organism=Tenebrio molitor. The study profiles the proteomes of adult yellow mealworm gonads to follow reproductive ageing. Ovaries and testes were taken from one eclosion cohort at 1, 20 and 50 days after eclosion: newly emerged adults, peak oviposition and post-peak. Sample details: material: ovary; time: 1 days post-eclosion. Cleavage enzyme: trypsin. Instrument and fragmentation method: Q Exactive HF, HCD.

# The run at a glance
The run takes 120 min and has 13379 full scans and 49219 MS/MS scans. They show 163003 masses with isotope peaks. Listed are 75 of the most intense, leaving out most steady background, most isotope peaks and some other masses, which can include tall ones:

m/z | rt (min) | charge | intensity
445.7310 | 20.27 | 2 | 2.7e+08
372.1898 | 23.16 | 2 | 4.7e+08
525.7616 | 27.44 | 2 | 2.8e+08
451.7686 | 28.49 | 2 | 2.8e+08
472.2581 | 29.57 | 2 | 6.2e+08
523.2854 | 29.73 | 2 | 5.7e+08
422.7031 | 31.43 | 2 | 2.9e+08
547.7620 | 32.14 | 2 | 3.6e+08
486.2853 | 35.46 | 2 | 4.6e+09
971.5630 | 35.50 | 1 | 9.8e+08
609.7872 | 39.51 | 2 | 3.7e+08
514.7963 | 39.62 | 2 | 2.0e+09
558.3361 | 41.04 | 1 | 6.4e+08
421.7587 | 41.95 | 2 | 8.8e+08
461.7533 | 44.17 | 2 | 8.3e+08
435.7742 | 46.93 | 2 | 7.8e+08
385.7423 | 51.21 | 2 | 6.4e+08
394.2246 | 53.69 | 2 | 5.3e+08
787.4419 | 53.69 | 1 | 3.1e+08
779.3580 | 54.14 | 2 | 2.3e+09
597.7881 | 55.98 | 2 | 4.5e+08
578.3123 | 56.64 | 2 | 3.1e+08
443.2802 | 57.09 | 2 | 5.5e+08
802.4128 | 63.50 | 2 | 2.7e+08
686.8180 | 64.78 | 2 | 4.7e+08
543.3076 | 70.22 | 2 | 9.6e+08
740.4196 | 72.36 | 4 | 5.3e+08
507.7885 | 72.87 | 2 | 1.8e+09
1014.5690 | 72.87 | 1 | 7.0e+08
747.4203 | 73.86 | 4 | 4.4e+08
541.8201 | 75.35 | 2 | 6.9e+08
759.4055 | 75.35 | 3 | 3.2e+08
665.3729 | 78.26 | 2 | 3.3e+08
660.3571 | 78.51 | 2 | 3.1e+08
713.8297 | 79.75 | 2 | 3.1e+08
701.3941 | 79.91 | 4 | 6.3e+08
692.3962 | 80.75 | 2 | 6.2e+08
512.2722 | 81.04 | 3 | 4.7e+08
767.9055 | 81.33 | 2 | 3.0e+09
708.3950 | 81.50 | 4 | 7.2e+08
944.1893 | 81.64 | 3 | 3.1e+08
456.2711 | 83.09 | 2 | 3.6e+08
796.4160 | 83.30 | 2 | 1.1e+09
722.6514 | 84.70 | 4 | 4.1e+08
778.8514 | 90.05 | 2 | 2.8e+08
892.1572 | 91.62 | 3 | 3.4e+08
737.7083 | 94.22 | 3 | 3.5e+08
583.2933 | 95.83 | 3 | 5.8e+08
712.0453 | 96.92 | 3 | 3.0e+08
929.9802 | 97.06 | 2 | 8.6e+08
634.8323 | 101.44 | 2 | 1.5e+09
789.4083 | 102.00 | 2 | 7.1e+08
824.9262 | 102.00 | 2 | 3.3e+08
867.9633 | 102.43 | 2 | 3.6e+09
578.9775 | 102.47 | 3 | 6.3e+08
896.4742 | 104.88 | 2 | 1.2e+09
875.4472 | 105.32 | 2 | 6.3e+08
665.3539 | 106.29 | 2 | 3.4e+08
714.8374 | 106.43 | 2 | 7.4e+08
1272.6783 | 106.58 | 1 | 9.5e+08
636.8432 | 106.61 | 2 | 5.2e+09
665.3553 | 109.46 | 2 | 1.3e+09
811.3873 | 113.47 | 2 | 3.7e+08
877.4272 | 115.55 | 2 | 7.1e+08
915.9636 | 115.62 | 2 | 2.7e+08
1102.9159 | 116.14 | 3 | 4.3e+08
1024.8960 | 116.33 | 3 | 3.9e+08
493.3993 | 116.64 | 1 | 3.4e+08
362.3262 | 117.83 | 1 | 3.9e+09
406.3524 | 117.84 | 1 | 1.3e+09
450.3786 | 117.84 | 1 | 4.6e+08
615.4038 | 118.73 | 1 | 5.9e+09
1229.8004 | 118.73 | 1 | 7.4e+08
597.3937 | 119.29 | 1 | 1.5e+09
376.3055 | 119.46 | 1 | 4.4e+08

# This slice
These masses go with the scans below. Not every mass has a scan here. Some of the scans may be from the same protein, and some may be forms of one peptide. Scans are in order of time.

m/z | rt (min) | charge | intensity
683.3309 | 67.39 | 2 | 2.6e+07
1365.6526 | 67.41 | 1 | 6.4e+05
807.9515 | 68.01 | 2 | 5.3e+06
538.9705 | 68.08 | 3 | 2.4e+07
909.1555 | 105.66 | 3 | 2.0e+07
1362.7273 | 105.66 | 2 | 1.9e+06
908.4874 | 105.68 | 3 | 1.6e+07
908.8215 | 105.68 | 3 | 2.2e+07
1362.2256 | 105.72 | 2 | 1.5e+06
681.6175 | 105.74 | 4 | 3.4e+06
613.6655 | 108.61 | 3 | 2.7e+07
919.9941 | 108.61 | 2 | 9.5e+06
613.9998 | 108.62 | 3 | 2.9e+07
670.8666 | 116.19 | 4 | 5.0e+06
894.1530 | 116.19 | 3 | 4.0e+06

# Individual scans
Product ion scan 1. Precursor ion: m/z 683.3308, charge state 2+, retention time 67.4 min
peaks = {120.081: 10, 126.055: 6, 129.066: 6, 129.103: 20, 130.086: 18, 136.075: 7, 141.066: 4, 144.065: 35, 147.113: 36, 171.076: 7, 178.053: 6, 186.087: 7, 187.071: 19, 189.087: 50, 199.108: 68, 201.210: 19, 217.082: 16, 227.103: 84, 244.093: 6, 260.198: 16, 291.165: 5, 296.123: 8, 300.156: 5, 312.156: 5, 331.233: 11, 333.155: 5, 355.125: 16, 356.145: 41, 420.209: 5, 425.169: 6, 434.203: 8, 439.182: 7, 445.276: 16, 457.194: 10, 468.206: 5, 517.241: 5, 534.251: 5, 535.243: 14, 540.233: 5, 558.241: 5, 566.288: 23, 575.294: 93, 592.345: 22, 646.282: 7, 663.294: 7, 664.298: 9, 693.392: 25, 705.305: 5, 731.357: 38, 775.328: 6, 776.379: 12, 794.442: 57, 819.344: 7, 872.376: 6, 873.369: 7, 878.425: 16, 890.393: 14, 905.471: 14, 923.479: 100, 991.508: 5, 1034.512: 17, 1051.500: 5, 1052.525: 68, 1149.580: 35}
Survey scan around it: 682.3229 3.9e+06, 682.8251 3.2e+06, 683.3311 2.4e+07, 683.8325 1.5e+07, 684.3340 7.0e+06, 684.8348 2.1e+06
Best candidate: EGGELFPVDESGK isolated at M+2 (confidence 90%)
Ion assignments: 147.113 y1, 291.165 y3, 420.209 y4, 731.357 y7, 878.425 y8, 991.508 y9, 187.071 b2, 244.093 b3, 129.103 y1-H2O, 130.086 y1-NH3, 355.125 b4-H2O, 468.206 b5-H2O, 120.081 Imm-F

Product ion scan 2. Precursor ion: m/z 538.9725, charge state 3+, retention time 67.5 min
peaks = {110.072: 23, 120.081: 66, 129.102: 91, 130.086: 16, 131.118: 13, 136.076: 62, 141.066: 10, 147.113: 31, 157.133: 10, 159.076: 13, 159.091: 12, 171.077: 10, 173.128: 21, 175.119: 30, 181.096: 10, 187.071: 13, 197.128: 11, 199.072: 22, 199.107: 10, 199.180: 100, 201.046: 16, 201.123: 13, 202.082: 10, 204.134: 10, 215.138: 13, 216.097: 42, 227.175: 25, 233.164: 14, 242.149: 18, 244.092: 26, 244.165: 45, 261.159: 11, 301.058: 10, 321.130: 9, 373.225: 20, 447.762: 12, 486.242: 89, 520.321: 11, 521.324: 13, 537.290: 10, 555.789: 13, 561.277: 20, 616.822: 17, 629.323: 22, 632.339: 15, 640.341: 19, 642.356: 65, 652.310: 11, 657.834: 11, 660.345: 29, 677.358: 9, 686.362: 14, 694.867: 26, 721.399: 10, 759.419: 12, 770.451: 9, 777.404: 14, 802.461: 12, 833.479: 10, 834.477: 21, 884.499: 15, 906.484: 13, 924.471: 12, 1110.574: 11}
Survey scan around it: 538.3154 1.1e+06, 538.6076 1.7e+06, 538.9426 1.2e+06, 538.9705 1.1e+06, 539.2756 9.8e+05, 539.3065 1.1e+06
Best candidate: LIGVSNFNKPQIER (confidence 90%)
Ion assignments: 175.119 y1, 642.356 y5, 770.451 y6, 884.499 y7, 616.822 y10^2, 694.867 y12^2, 227.175 b2, 199.180 a2, 120.081 Imm-F

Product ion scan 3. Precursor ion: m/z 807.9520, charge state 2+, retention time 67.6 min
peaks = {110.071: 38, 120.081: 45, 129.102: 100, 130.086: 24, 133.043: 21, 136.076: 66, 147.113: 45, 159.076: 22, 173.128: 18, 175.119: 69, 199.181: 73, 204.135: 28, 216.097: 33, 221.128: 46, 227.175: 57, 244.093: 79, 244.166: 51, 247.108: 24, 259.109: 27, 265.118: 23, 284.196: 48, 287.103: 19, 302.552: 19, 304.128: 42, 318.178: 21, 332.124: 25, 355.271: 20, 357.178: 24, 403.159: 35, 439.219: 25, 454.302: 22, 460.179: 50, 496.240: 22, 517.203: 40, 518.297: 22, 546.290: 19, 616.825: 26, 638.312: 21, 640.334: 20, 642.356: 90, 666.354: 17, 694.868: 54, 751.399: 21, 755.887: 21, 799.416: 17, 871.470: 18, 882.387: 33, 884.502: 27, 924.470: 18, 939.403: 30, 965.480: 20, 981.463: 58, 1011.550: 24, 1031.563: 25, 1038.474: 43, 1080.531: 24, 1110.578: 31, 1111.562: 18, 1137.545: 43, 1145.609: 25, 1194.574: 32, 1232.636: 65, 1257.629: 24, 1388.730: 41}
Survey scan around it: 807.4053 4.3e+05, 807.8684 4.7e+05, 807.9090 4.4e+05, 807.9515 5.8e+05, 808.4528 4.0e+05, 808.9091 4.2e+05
The same neutral mass as scan 2, at another charge and at about the same time. Recurring here: scan 2's b2, y1, y5, y7, y10^2 and y12^2.
Best candidate: LIGVSNFNKPQIER (confidence 99%)
Ion assignments: 175.119 y1, 642.356 y5, 884.502 y7, 1031.563 y8, 1145.609 y9, 1232.636 y10, 616.825 y10^2, 666.354 y11^2, 1388.730 y12, 694.868 y12^2, 227.175 b2, 284.196 b3, 199.181 a2, 120.081 Imm-F

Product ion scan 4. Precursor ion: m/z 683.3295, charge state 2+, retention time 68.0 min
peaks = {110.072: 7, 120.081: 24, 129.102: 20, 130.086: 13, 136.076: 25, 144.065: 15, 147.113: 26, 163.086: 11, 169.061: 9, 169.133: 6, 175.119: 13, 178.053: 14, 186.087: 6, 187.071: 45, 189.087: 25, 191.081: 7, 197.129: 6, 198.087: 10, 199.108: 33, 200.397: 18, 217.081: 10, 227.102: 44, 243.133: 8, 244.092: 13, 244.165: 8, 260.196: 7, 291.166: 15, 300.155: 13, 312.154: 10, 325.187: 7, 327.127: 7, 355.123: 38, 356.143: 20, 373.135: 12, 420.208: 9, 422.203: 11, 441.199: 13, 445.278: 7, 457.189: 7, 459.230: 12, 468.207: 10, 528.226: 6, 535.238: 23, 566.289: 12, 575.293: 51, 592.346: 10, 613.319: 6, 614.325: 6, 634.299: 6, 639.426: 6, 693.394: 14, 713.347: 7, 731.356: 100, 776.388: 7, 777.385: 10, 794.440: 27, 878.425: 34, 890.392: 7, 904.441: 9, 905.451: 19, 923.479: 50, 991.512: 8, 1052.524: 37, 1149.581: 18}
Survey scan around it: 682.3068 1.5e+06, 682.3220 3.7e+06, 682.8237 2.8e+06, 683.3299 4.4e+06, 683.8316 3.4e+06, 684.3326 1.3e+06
Best candidate: EGGELFPVDESGK isolated at M+2 (confidence 90%)
Ion assignments: 147.113 y1, 291.166 y3, 420.208 y4, 535.238 y5, 634.299 y6, 731.356 y7, 878.425 y8, 991.512 y9, 187.071 b2, 244.092 b3, 373.135 b4, 129.102 y1-H2O, 130.086 y1-NH3, 713.347 y7-H2O, 169.061 b2-H2O, 355.123 b4-H2O, 468.207 b5-H2O, 300.155 GEL internal, 312.154 PVD internal, 441.199 PVDE internal, 528.226 PVDES internal, 120.081 Imm-F

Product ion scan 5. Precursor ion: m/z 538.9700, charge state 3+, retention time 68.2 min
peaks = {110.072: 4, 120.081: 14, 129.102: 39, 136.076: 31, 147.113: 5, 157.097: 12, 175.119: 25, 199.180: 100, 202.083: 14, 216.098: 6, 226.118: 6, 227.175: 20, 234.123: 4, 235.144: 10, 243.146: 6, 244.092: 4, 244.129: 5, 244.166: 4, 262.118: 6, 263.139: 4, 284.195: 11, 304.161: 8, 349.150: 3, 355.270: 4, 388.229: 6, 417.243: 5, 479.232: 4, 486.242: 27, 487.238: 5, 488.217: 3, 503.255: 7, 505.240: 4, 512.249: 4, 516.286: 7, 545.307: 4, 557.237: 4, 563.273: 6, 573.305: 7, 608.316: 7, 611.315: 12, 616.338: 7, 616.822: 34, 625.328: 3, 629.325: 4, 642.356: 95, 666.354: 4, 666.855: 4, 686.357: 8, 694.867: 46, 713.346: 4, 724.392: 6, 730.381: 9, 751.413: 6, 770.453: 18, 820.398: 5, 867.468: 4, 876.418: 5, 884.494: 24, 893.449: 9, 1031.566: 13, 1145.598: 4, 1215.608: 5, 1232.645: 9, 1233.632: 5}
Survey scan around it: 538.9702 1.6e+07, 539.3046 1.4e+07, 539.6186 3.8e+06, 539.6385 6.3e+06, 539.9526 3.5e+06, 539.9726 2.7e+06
The same neutral mass as scan 3, at another charge. Shared peaks include that scan's y5, y7, y8, y9, y10, y10^2, y11^2 and y12^2.
Best candidate: LIGVSNFNKPQIER (confidence 99%)
Ion assignments: 175.119 y1, 304.161 y2, 417.243 y3, 545.307 y4, 642.356 y5, 770.453 y6, 884.494 y7, 1031.566 y8, 516.286 y8^2, 1145.598 y9, 573.305 y9^2, 1232.645 y10, 616.822 y10^2, 666.354 y11^2, 694.867 y12^2, 751.413 y13^2, 227.175 b2, 284.195 b3, 625.328 y5-NH3, 867.468 y7-NH3, 1215.608 y10-NH3, 608.316 y10-NH3^2, 686.357 y12-NH3^2, 199.180 a2, 129.102 GV-CO internal, 157.097 GV internal, 202.083 SN internal, 226.118 PQ internal, 234.123 NF-CO internal, 243.146 NK internal, 244.129 GVS internal, 262.118 NF internal, 349.150 SNF internal, 120.081 Imm-F, 666.855 y11^2+i
Likely co-fragmented peptide: KGPDNVIYNLDNVR, charge 3, m/z 539.62; its peaks: 388.229 y3, 503.255 y4, 512.249 b5, 611.315 b6, 616.338 y5, 730.381 y6, 893.449 y7

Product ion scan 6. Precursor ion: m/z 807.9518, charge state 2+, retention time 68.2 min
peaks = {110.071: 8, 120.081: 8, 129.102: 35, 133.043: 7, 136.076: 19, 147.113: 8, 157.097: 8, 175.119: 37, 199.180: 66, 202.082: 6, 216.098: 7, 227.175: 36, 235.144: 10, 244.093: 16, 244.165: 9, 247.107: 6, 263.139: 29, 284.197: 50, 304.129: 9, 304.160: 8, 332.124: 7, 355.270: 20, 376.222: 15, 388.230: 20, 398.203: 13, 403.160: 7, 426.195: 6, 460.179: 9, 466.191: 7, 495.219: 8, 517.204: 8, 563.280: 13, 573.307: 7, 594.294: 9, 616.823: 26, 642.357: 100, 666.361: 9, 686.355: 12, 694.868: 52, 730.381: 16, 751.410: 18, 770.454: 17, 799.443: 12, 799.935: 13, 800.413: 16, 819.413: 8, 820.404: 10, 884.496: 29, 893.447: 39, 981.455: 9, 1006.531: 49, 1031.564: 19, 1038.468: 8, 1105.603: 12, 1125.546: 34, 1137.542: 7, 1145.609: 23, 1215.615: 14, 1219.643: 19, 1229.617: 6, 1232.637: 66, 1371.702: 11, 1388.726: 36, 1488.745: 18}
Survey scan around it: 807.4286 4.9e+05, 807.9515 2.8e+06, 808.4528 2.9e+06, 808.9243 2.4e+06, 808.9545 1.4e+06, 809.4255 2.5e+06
The same precursor as scan 3. The peaks in common include scan 3's y7, y8, y9, y10, y10^2, y11^2, y12 and y12^2.
Best candidate: LIGVSNFNKPQIER (confidence 99%)
Ion assignments: 175.119 y1, 304.160 y2, 642.357 y5, 770.454 y6, 884.496 y7, 1031.564 y8, 1145.609 y9, 573.307 y9^2, 1232.637 y10, 616.823 y10^2, 666.361 y11^2, 1388.726 y12, 694.868 y12^2, 751.410 y13^2, 227.175 b2, 284.197 b3, 1215.615 y10-NH3, 1371.702 y12-NH3, 686.355 y12-NH3^2, 199.180 a2, 799.443 precursor-NH3^2, 129.102 GV-CO internal, 157.097 GV internal, 202.082 SN internal, 120.081 Imm-F
Likely co-fragmented peptide: KGPDNVIYNLDNVR, charge 2, m/z 808.92; its peaks: 388.230 y3, 398.203 b4, 730.381 y6, 893.447 y7, 1006.531 y8, 1105.603 y9, 1219.643 y10, 1229.617 b11, 1488.745 y13

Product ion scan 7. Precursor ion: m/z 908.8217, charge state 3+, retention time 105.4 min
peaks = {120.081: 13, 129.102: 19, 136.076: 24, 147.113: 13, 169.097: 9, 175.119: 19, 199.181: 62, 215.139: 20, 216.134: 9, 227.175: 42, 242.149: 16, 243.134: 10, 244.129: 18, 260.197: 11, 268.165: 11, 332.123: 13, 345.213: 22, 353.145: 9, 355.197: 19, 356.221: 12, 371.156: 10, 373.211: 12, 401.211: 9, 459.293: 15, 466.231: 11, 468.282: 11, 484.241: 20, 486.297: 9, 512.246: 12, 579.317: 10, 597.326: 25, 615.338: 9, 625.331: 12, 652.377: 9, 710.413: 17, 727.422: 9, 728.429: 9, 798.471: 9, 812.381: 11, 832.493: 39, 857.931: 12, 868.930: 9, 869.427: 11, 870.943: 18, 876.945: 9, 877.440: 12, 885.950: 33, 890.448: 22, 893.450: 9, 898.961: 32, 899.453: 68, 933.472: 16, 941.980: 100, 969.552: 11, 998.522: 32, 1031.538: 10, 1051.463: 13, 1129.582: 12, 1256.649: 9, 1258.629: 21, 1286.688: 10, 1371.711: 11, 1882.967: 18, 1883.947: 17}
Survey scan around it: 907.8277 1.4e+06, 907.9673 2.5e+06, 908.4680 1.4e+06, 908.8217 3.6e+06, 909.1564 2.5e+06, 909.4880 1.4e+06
Best candidate: LLESATIIPATNQIEC(cam)HPYLAQLK isolated at M+1 (confidence 99%)
Ion assignments: 147.113 y1, 260.197 y2, 459.293 y4, 832.493 y7, 969.552 y8, 1129.582 y9, 1258.629 y10, 1371.711 y11, 857.931 y14^2, 893.450 y15^2, 1882.967 y16, 941.980 y16^2, 998.522 y17^2, 227.175 b2, 356.221 b3, 615.338 b6, 129.102 y1-H2O, 933.472 y16-NH3^2, 597.326 b6-H2O, 710.413 b7-H2O, 199.181 a2, 169.097 PA internal, 215.139 TI internal, 242.149 QI internal, 243.134 LE internal, 373.211 SATI internal, 512.246 PATNQ internal, 625.331 PATNQI internal, 136.076 Imm-Y

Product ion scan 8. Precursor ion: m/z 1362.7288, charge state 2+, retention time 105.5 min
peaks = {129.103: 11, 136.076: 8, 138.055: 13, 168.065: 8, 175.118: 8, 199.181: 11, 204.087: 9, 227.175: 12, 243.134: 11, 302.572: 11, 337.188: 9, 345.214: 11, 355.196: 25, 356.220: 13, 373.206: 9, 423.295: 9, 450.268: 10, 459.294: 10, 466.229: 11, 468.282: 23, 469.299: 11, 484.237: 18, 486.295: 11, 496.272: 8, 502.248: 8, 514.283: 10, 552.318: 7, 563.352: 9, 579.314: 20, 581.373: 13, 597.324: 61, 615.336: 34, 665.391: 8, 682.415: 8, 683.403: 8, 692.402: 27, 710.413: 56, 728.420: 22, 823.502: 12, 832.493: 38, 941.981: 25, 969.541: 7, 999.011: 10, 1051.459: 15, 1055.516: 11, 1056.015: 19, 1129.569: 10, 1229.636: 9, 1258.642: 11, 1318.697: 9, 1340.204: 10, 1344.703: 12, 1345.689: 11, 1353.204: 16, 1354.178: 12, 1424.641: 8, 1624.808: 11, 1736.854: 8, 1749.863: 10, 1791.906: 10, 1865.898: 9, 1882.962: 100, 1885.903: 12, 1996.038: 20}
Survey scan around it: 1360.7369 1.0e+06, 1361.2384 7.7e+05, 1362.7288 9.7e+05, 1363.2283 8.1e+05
Best candidate: LLESATIIPATNQIEC(cam)HPYLAQLK isolated at M+1 (confidence 90%)
Ion assignments: 459.294 y4, 832.493 y7, 969.541 y8, 1129.569 y9, 1258.642 y10, 1882.962 y16, 941.981 y16^2, 1996.038 y17, 227.175 b2, 356.220 b3, 514.283 b5, 615.336 b6, 728.420 b7, 129.103 y1-H2O, 1865.898 y16-NH3, 496.272 b5-H2O, 597.324 b6-H2O, 710.413 b7-H2O, 823.502 b8-H2O, 199.181 a2, 486.295 a5, 1353.204 precursor-H2O^2, 243.134 LE internal, 373.206 SATI internal, 136.076 Imm-Y

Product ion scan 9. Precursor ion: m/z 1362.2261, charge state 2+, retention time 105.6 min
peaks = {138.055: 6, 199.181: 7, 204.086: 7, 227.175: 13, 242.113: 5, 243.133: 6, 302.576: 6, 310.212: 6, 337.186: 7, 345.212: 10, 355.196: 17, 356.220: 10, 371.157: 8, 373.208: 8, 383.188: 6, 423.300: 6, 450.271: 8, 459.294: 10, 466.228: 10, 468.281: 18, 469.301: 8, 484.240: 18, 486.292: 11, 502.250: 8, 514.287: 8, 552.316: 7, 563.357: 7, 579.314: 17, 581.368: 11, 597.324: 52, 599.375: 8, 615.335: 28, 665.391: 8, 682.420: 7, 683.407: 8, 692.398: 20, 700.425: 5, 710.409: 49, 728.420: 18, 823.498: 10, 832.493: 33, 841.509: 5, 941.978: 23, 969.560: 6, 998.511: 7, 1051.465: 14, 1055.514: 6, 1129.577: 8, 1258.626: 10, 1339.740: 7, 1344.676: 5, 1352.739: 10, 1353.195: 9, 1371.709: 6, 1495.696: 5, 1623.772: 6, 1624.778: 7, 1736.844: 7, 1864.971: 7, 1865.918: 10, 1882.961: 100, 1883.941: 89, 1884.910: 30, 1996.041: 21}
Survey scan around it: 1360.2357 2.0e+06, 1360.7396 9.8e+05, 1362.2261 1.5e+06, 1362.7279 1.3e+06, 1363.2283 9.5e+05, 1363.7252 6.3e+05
Best candidate: LLESATIIPATNQIEC(cam)HPYLAQLK (confidence 99%)
Ion assignments: 459.294 y4, 832.493 y7, 969.560 y8, 1129.577 y9, 1258.626 y10, 1371.709 y11, 1882.961 y16, 941.978 y16^2, 1996.041 y17, 998.511 y17^2, 227.175 b2, 356.220 b3, 514.287 b5, 615.335 b6, 728.420 b7, 841.509 b8, 1352.739 b13, 1865.918 y16-NH3, 597.324 b6-H2O, 710.409 b7-H2O, 823.498 b8-H2O, 199.181 a2, 486.292 a5, 700.425 a7, 243.133 LE internal, 373.208 SATI internal

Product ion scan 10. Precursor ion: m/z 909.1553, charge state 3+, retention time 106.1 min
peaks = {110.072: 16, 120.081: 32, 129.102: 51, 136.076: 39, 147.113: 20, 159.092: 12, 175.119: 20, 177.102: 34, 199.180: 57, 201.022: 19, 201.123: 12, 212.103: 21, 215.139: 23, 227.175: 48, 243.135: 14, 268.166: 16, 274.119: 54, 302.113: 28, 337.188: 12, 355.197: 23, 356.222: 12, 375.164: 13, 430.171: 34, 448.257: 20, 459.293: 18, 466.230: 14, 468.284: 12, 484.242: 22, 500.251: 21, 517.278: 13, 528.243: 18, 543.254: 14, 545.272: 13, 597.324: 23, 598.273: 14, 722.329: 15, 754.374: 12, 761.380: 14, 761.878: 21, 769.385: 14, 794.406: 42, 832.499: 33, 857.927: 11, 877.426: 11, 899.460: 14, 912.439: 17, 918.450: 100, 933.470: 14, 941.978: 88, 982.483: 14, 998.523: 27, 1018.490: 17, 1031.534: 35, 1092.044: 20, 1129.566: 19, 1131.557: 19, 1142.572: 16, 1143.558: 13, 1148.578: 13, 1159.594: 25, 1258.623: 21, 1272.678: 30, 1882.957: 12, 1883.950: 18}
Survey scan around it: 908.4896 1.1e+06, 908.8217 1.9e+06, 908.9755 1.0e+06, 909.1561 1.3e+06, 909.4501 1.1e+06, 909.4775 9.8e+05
Best candidate: LLESATIIPATNQIEC(cam)HPYLAQLK isolated at M+2 (confidence 90%)
Ion assignments: 147.113 y1, 459.293 y4, 832.499 y7, 1129.566 y9, 1258.623 y10, 857.927 y14^2, 1882.957 y16, 941.978 y16^2, 998.523 y17^2, 227.175 b2, 356.222 b3, 129.102 y1-H2O, 933.470 y16-NH3^2, 597.324 b6-H2O, 1159.594 b21-H2O^2, 199.180 a2, 110.072 Imm-H, 136.076 Imm-Y, 1883.950 y16+i

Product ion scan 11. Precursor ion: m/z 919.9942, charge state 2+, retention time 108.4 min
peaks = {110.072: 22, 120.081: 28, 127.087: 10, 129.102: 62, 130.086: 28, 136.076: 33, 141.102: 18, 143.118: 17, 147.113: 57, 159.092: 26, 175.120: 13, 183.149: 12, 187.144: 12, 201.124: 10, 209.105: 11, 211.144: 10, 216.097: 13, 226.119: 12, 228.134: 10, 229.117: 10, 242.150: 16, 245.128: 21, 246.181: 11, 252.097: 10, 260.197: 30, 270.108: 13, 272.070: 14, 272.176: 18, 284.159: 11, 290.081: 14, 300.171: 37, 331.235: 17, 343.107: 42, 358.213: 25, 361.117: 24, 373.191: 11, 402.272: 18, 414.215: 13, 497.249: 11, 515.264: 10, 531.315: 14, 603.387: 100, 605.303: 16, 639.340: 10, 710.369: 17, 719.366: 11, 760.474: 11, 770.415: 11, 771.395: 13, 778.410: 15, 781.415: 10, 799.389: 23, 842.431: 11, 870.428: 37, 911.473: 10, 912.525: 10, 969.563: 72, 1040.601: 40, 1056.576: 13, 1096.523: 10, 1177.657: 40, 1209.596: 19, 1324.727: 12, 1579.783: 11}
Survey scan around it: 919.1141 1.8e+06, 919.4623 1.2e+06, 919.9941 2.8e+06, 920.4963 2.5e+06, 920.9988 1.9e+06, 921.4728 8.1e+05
Best candidate: LWNTFHAPELVEAALK (confidence 99%)
Ion assignments: 147.113 y1, 260.197 y2, 331.235 y3, 402.272 y4, 531.315 y5, 969.563 y9, 1040.601 y10, 1177.657 y11, 1324.727 y12, 770.415 y14^2, 300.171 b2, 414.215 b3, 515.264 b4, 799.389 b6, 870.428 b7, 1096.523 b9, 1209.596 b10, 605.303 b10^2, 719.366 b12^2, 1579.783 b14, 129.102 y1-H2O, 130.086 y1-NH3, 497.249 b4-H2O, 272.176 a2, 771.395 a6, 842.431 a7, 911.473 precursor-NH3^2, 201.124 VE-CO internal, 209.105 HA internal, 216.097 NT internal, 229.117 VE internal, 639.340 PELVEA internal, 110.072 Imm-H, 120.081 Imm-F, 159.092 Imm-W

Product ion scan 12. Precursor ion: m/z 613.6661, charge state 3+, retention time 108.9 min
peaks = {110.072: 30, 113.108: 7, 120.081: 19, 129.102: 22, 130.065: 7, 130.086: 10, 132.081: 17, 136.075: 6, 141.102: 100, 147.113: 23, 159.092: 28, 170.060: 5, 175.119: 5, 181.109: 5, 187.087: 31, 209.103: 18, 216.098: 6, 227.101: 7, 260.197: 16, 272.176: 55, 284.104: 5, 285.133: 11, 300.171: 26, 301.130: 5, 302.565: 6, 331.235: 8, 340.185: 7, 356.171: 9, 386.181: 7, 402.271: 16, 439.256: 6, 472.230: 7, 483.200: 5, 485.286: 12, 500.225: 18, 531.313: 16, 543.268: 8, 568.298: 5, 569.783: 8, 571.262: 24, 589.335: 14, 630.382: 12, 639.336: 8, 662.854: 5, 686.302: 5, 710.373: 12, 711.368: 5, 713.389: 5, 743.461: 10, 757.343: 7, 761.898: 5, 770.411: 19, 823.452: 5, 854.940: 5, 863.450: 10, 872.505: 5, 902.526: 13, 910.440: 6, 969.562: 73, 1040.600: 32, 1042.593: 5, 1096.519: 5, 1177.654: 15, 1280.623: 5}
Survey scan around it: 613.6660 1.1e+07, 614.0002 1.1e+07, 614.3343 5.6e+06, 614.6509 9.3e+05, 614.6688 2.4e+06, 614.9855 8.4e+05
The same neutral mass as scan 11, in a different charge state. The peaks in common include scan 11's y2, y3, y4, y5, y9, y10, y11 and y14^2.
Best candidate: LWNTFHAPELVEAALK (confidence 99%)
Ion assignments: 147.113 y1, 260.197 y2, 331.235 y3, 402.271 y4, 531.313 y5, 630.382 y6, 743.461 y7, 872.505 y8, 969.562 y9, 485.286 y9^2, 1040.600 y10, 1177.654 y11, 589.335 y11^2, 713.389 y13^2, 770.411 y14^2, 863.450 y15^2, 300.171 b2, 1096.519 b9, 129.102 y1-H2O, 130.086 y1-NH3, 761.898 y14-NH3^2, 854.940 y15-NH3^2, 272.176 a2, 181.109 HA-CO internal, 209.103 HA internal, 216.098 NT internal, 227.101 PE internal, 285.133 FH internal, 301.130 WN internal, 340.185 PEL internal, 356.171 FHA internal, 386.181 TFH internal, 439.256 PELV internal, 500.225 NTFH internal, 568.298 PELVE internal, 639.336 PELVEA internal, 110.072 Imm-H, 120.081 Imm-F, 159.092 Imm-W

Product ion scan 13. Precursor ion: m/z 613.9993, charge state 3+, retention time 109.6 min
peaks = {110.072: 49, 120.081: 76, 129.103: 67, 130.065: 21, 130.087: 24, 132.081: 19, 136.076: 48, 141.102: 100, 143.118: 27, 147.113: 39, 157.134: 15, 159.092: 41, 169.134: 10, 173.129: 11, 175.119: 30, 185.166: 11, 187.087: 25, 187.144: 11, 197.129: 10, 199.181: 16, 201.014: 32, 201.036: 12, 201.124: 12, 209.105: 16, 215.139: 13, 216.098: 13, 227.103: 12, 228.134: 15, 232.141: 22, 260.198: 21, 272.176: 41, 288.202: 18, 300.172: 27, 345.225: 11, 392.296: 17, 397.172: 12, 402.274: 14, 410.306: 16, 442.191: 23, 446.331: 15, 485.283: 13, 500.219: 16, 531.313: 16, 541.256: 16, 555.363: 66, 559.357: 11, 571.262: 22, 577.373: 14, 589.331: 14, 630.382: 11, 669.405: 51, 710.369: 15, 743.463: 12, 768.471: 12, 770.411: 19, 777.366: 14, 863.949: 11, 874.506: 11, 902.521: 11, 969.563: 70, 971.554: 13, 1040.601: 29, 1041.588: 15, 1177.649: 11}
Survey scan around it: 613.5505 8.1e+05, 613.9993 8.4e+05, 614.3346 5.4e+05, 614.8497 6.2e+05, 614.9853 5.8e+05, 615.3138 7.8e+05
Best candidate: LWNTFHAPELVEAALK isolated at M+1 (confidence 99%)
Ion assignments: 147.113 y1, 260.198 y2, 402.274 y4, 531.313 y5, 630.382 y6, 743.463 y7, 969.563 y9, 485.283 y9^2, 1040.601 y10, 1177.649 y11, 589.331 y11^2, 770.411 y14^2, 300.172 b2, 129.103 y1-H2O, 130.087 y1-NH3, 272.176 a2, 110.072 Imm-H, 120.081 Imm-F, 159.092 Imm-W

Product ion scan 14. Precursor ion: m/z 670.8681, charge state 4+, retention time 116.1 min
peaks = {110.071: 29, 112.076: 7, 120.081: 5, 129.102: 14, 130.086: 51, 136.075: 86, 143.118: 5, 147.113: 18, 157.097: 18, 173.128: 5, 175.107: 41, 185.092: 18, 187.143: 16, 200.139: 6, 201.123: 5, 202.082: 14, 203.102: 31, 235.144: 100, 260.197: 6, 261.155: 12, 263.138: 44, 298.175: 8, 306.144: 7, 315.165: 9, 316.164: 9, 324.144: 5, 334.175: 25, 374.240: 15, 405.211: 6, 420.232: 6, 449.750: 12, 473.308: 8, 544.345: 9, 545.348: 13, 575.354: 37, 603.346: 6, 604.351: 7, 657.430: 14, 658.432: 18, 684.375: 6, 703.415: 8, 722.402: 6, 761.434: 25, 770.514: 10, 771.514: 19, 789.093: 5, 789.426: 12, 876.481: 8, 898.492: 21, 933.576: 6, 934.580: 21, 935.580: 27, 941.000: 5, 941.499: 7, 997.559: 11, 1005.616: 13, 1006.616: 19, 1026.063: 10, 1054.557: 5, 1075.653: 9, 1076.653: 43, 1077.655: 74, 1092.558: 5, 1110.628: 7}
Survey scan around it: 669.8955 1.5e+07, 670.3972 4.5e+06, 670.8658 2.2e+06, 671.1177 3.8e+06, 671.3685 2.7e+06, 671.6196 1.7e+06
Best candidate: TTLSNLGLEHLDLYLVHWPFALK (confidence 99%)
Ion assignments: 147.113 y1, 260.197 y2, 575.354 y5, 761.434 y6, 898.492 y7, 449.750 y7^2, 997.559 y8, 876.481 y14^2, 941.000 y15^2, 1026.063 y17^2, 684.375 y17^3, 789.093 y20^3, 203.102 b2, 129.102 y1-H2O, 130.086 y1-NH3, 185.092 b2-H2O, 298.175 b3-H2O, 175.107 a2, 315.165 LSN internal, 316.164 PFA internal, 110.071 Imm-H, 120.081 Imm-F, 136.075 Imm-Y, 789.426 y20^3+i, 941.499 y15^2+i
Likely co-fragmented peptide: YVAAYLLAVLGGK, charge 2, m/z 669.39; its peaks: 261.155 y3, 263.138 b2, 334.175 b3, 374.240 y4, 405.211 b4, 473.308 y5, 544.345 y6, 657.430 y7, 770.514 y8, 933.576 y9, 1075.653 y11

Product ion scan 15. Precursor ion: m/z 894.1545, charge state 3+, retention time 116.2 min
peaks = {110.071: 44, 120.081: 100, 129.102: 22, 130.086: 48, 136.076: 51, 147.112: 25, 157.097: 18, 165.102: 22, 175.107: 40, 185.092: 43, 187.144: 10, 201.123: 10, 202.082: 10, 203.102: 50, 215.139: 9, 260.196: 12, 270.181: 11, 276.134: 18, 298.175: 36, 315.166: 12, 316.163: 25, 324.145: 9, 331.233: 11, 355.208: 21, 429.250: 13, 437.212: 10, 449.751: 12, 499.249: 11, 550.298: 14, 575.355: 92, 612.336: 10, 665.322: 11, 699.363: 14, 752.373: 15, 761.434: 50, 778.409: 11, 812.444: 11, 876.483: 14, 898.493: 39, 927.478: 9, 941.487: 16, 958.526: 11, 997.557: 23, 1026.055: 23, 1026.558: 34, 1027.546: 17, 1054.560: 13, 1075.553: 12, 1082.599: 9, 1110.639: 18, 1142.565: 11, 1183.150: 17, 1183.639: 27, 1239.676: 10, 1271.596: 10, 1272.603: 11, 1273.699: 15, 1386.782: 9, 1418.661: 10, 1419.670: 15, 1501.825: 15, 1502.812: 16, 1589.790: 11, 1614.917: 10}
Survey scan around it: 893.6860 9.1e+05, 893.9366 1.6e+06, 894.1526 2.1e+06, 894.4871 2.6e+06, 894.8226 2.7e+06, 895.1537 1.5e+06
Same neutral mass as scan 14, in a different charge state and at about the same time. The peaks in common include scan 14's y2, y5, y6, y7, y7^2, y8, y14^2 and y17^2.
Best candidate: TTLSNLGLEHLDLYLVHWPFALK (confidence 99%)
Ion assignments: 147.112 y1, 260.196 y2, 331.233 y3, 575.355 y5, 761.434 y6, 898.493 y7, 449.751 y7^2, 997.557 y8, 1110.639 y9, 1273.699 y10, 1386.782 y11, 1501.825 y12, 1614.917 y13, 876.483 y14^2, 1026.055 y17^2, 1082.599 y18^2, 1183.150 y20^2, 1239.676 y21^2, 203.102 b2, 129.102 y1-H2O, 130.086 y1-NH3, 185.092 b2-H2O, 298.175 b3-H2O, 499.249 b5-H2O, 612.336 b6-H2O, 175.107 a2, 187.144 TL-CO internal, 201.123 LS internal, 202.082 SN internal, 215.139 TL internal, 315.166 LSN internal, 316.163 PFA internal, 324.145 HW internal, 429.250 PFAL internal, 437.212 GLEH internal, 110.071 Imm-H, 120.081 Imm-F, 136.076 Imm-Y, 1026.558 y17^2+i

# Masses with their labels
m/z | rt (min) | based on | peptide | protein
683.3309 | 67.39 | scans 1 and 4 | EGGELFPVDESGK isolated at M+2 | NADP-dependent oxidoreductase domain-containing protein (A0A8J6L751)
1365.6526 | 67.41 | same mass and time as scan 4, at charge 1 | EGGELFPVDESGK isolated at M+2 | NADP-dependent oxidoreductase domain-containing protein (A0A8J6L751)
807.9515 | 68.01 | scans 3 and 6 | LIGVSNFNKPQIER | NADP-dependent oxidoreductase domain-containing protein (A0A8J6L751)
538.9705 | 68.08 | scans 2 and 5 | LIGVSNFNKPQIER | NADP-dependent oxidoreductase domain-containing protein (A0A8J6L751)
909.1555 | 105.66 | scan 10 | LLESATIIPATNQIEC(cam)HPYLAQLK isolated at M+2 | NADP-dependent oxidoreductase domain-containing protein (A0A8J6L751)
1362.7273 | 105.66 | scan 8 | LLESATIIPATNQIEC(cam)HPYLAQLK isolated at M+1 | NADP-dependent oxidoreductase domain-containing protein (A0A8J6L751)
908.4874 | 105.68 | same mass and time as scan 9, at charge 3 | LLESATIIPATNQIEC(cam)HPYLAQLK | NADP-dependent oxidoreductase domain-containing protein (A0A8J6L751)
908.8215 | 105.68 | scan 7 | LLESATIIPATNQIEC(cam)HPYLAQLK isolated at M+1 | NADP-dependent oxidoreductase domain-containing protein (A0A8J6L751)
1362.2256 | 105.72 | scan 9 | LLESATIIPATNQIEC(cam)HPYLAQLK | NADP-dependent oxidoreductase domain-containing protein (A0A8J6L751)
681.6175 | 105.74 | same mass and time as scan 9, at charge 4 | LLESATIIPATNQIEC(cam)HPYLAQLK | NADP-dependent oxidoreductase domain-containing protein (A0A8J6L751)
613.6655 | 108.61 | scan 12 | LWNTFHAPELVEAALK | NADP-dependent oxidoreductase domain-containing protein (A0A8J6L751)
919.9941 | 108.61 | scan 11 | LWNTFHAPELVEAALK | NADP-dependent oxidoreductase domain-containing protein (A0A8J6L751)
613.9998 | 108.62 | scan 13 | LWNTFHAPELVEAALK isolated at M+1 | NADP-dependent oxidoreductase domain-containing protein (A0A8J6L751)
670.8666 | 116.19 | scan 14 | TTLSNLGLEHLDLYLVHWPFALK | NADP-dependent oxidoreductase domain-containing protein (A0A8J6L751)
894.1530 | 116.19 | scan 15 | TTLSNLGLEHLDLYLVHWPFALK | NADP-dependent oxidoreductase domain-containing protein (A0A8J6L751)

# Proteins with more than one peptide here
- Scans 1, 2, 3, 4, 5, 6, 7, 8, 9, 10, 11, 12, 13, 14 and 15: 5 peptides of NADP-dependent oxidoreductase domain-containing protein (GEV33_014433, A0A8J6L751). These scans cover residues 378-429 and 455-492 of its 1175 residues.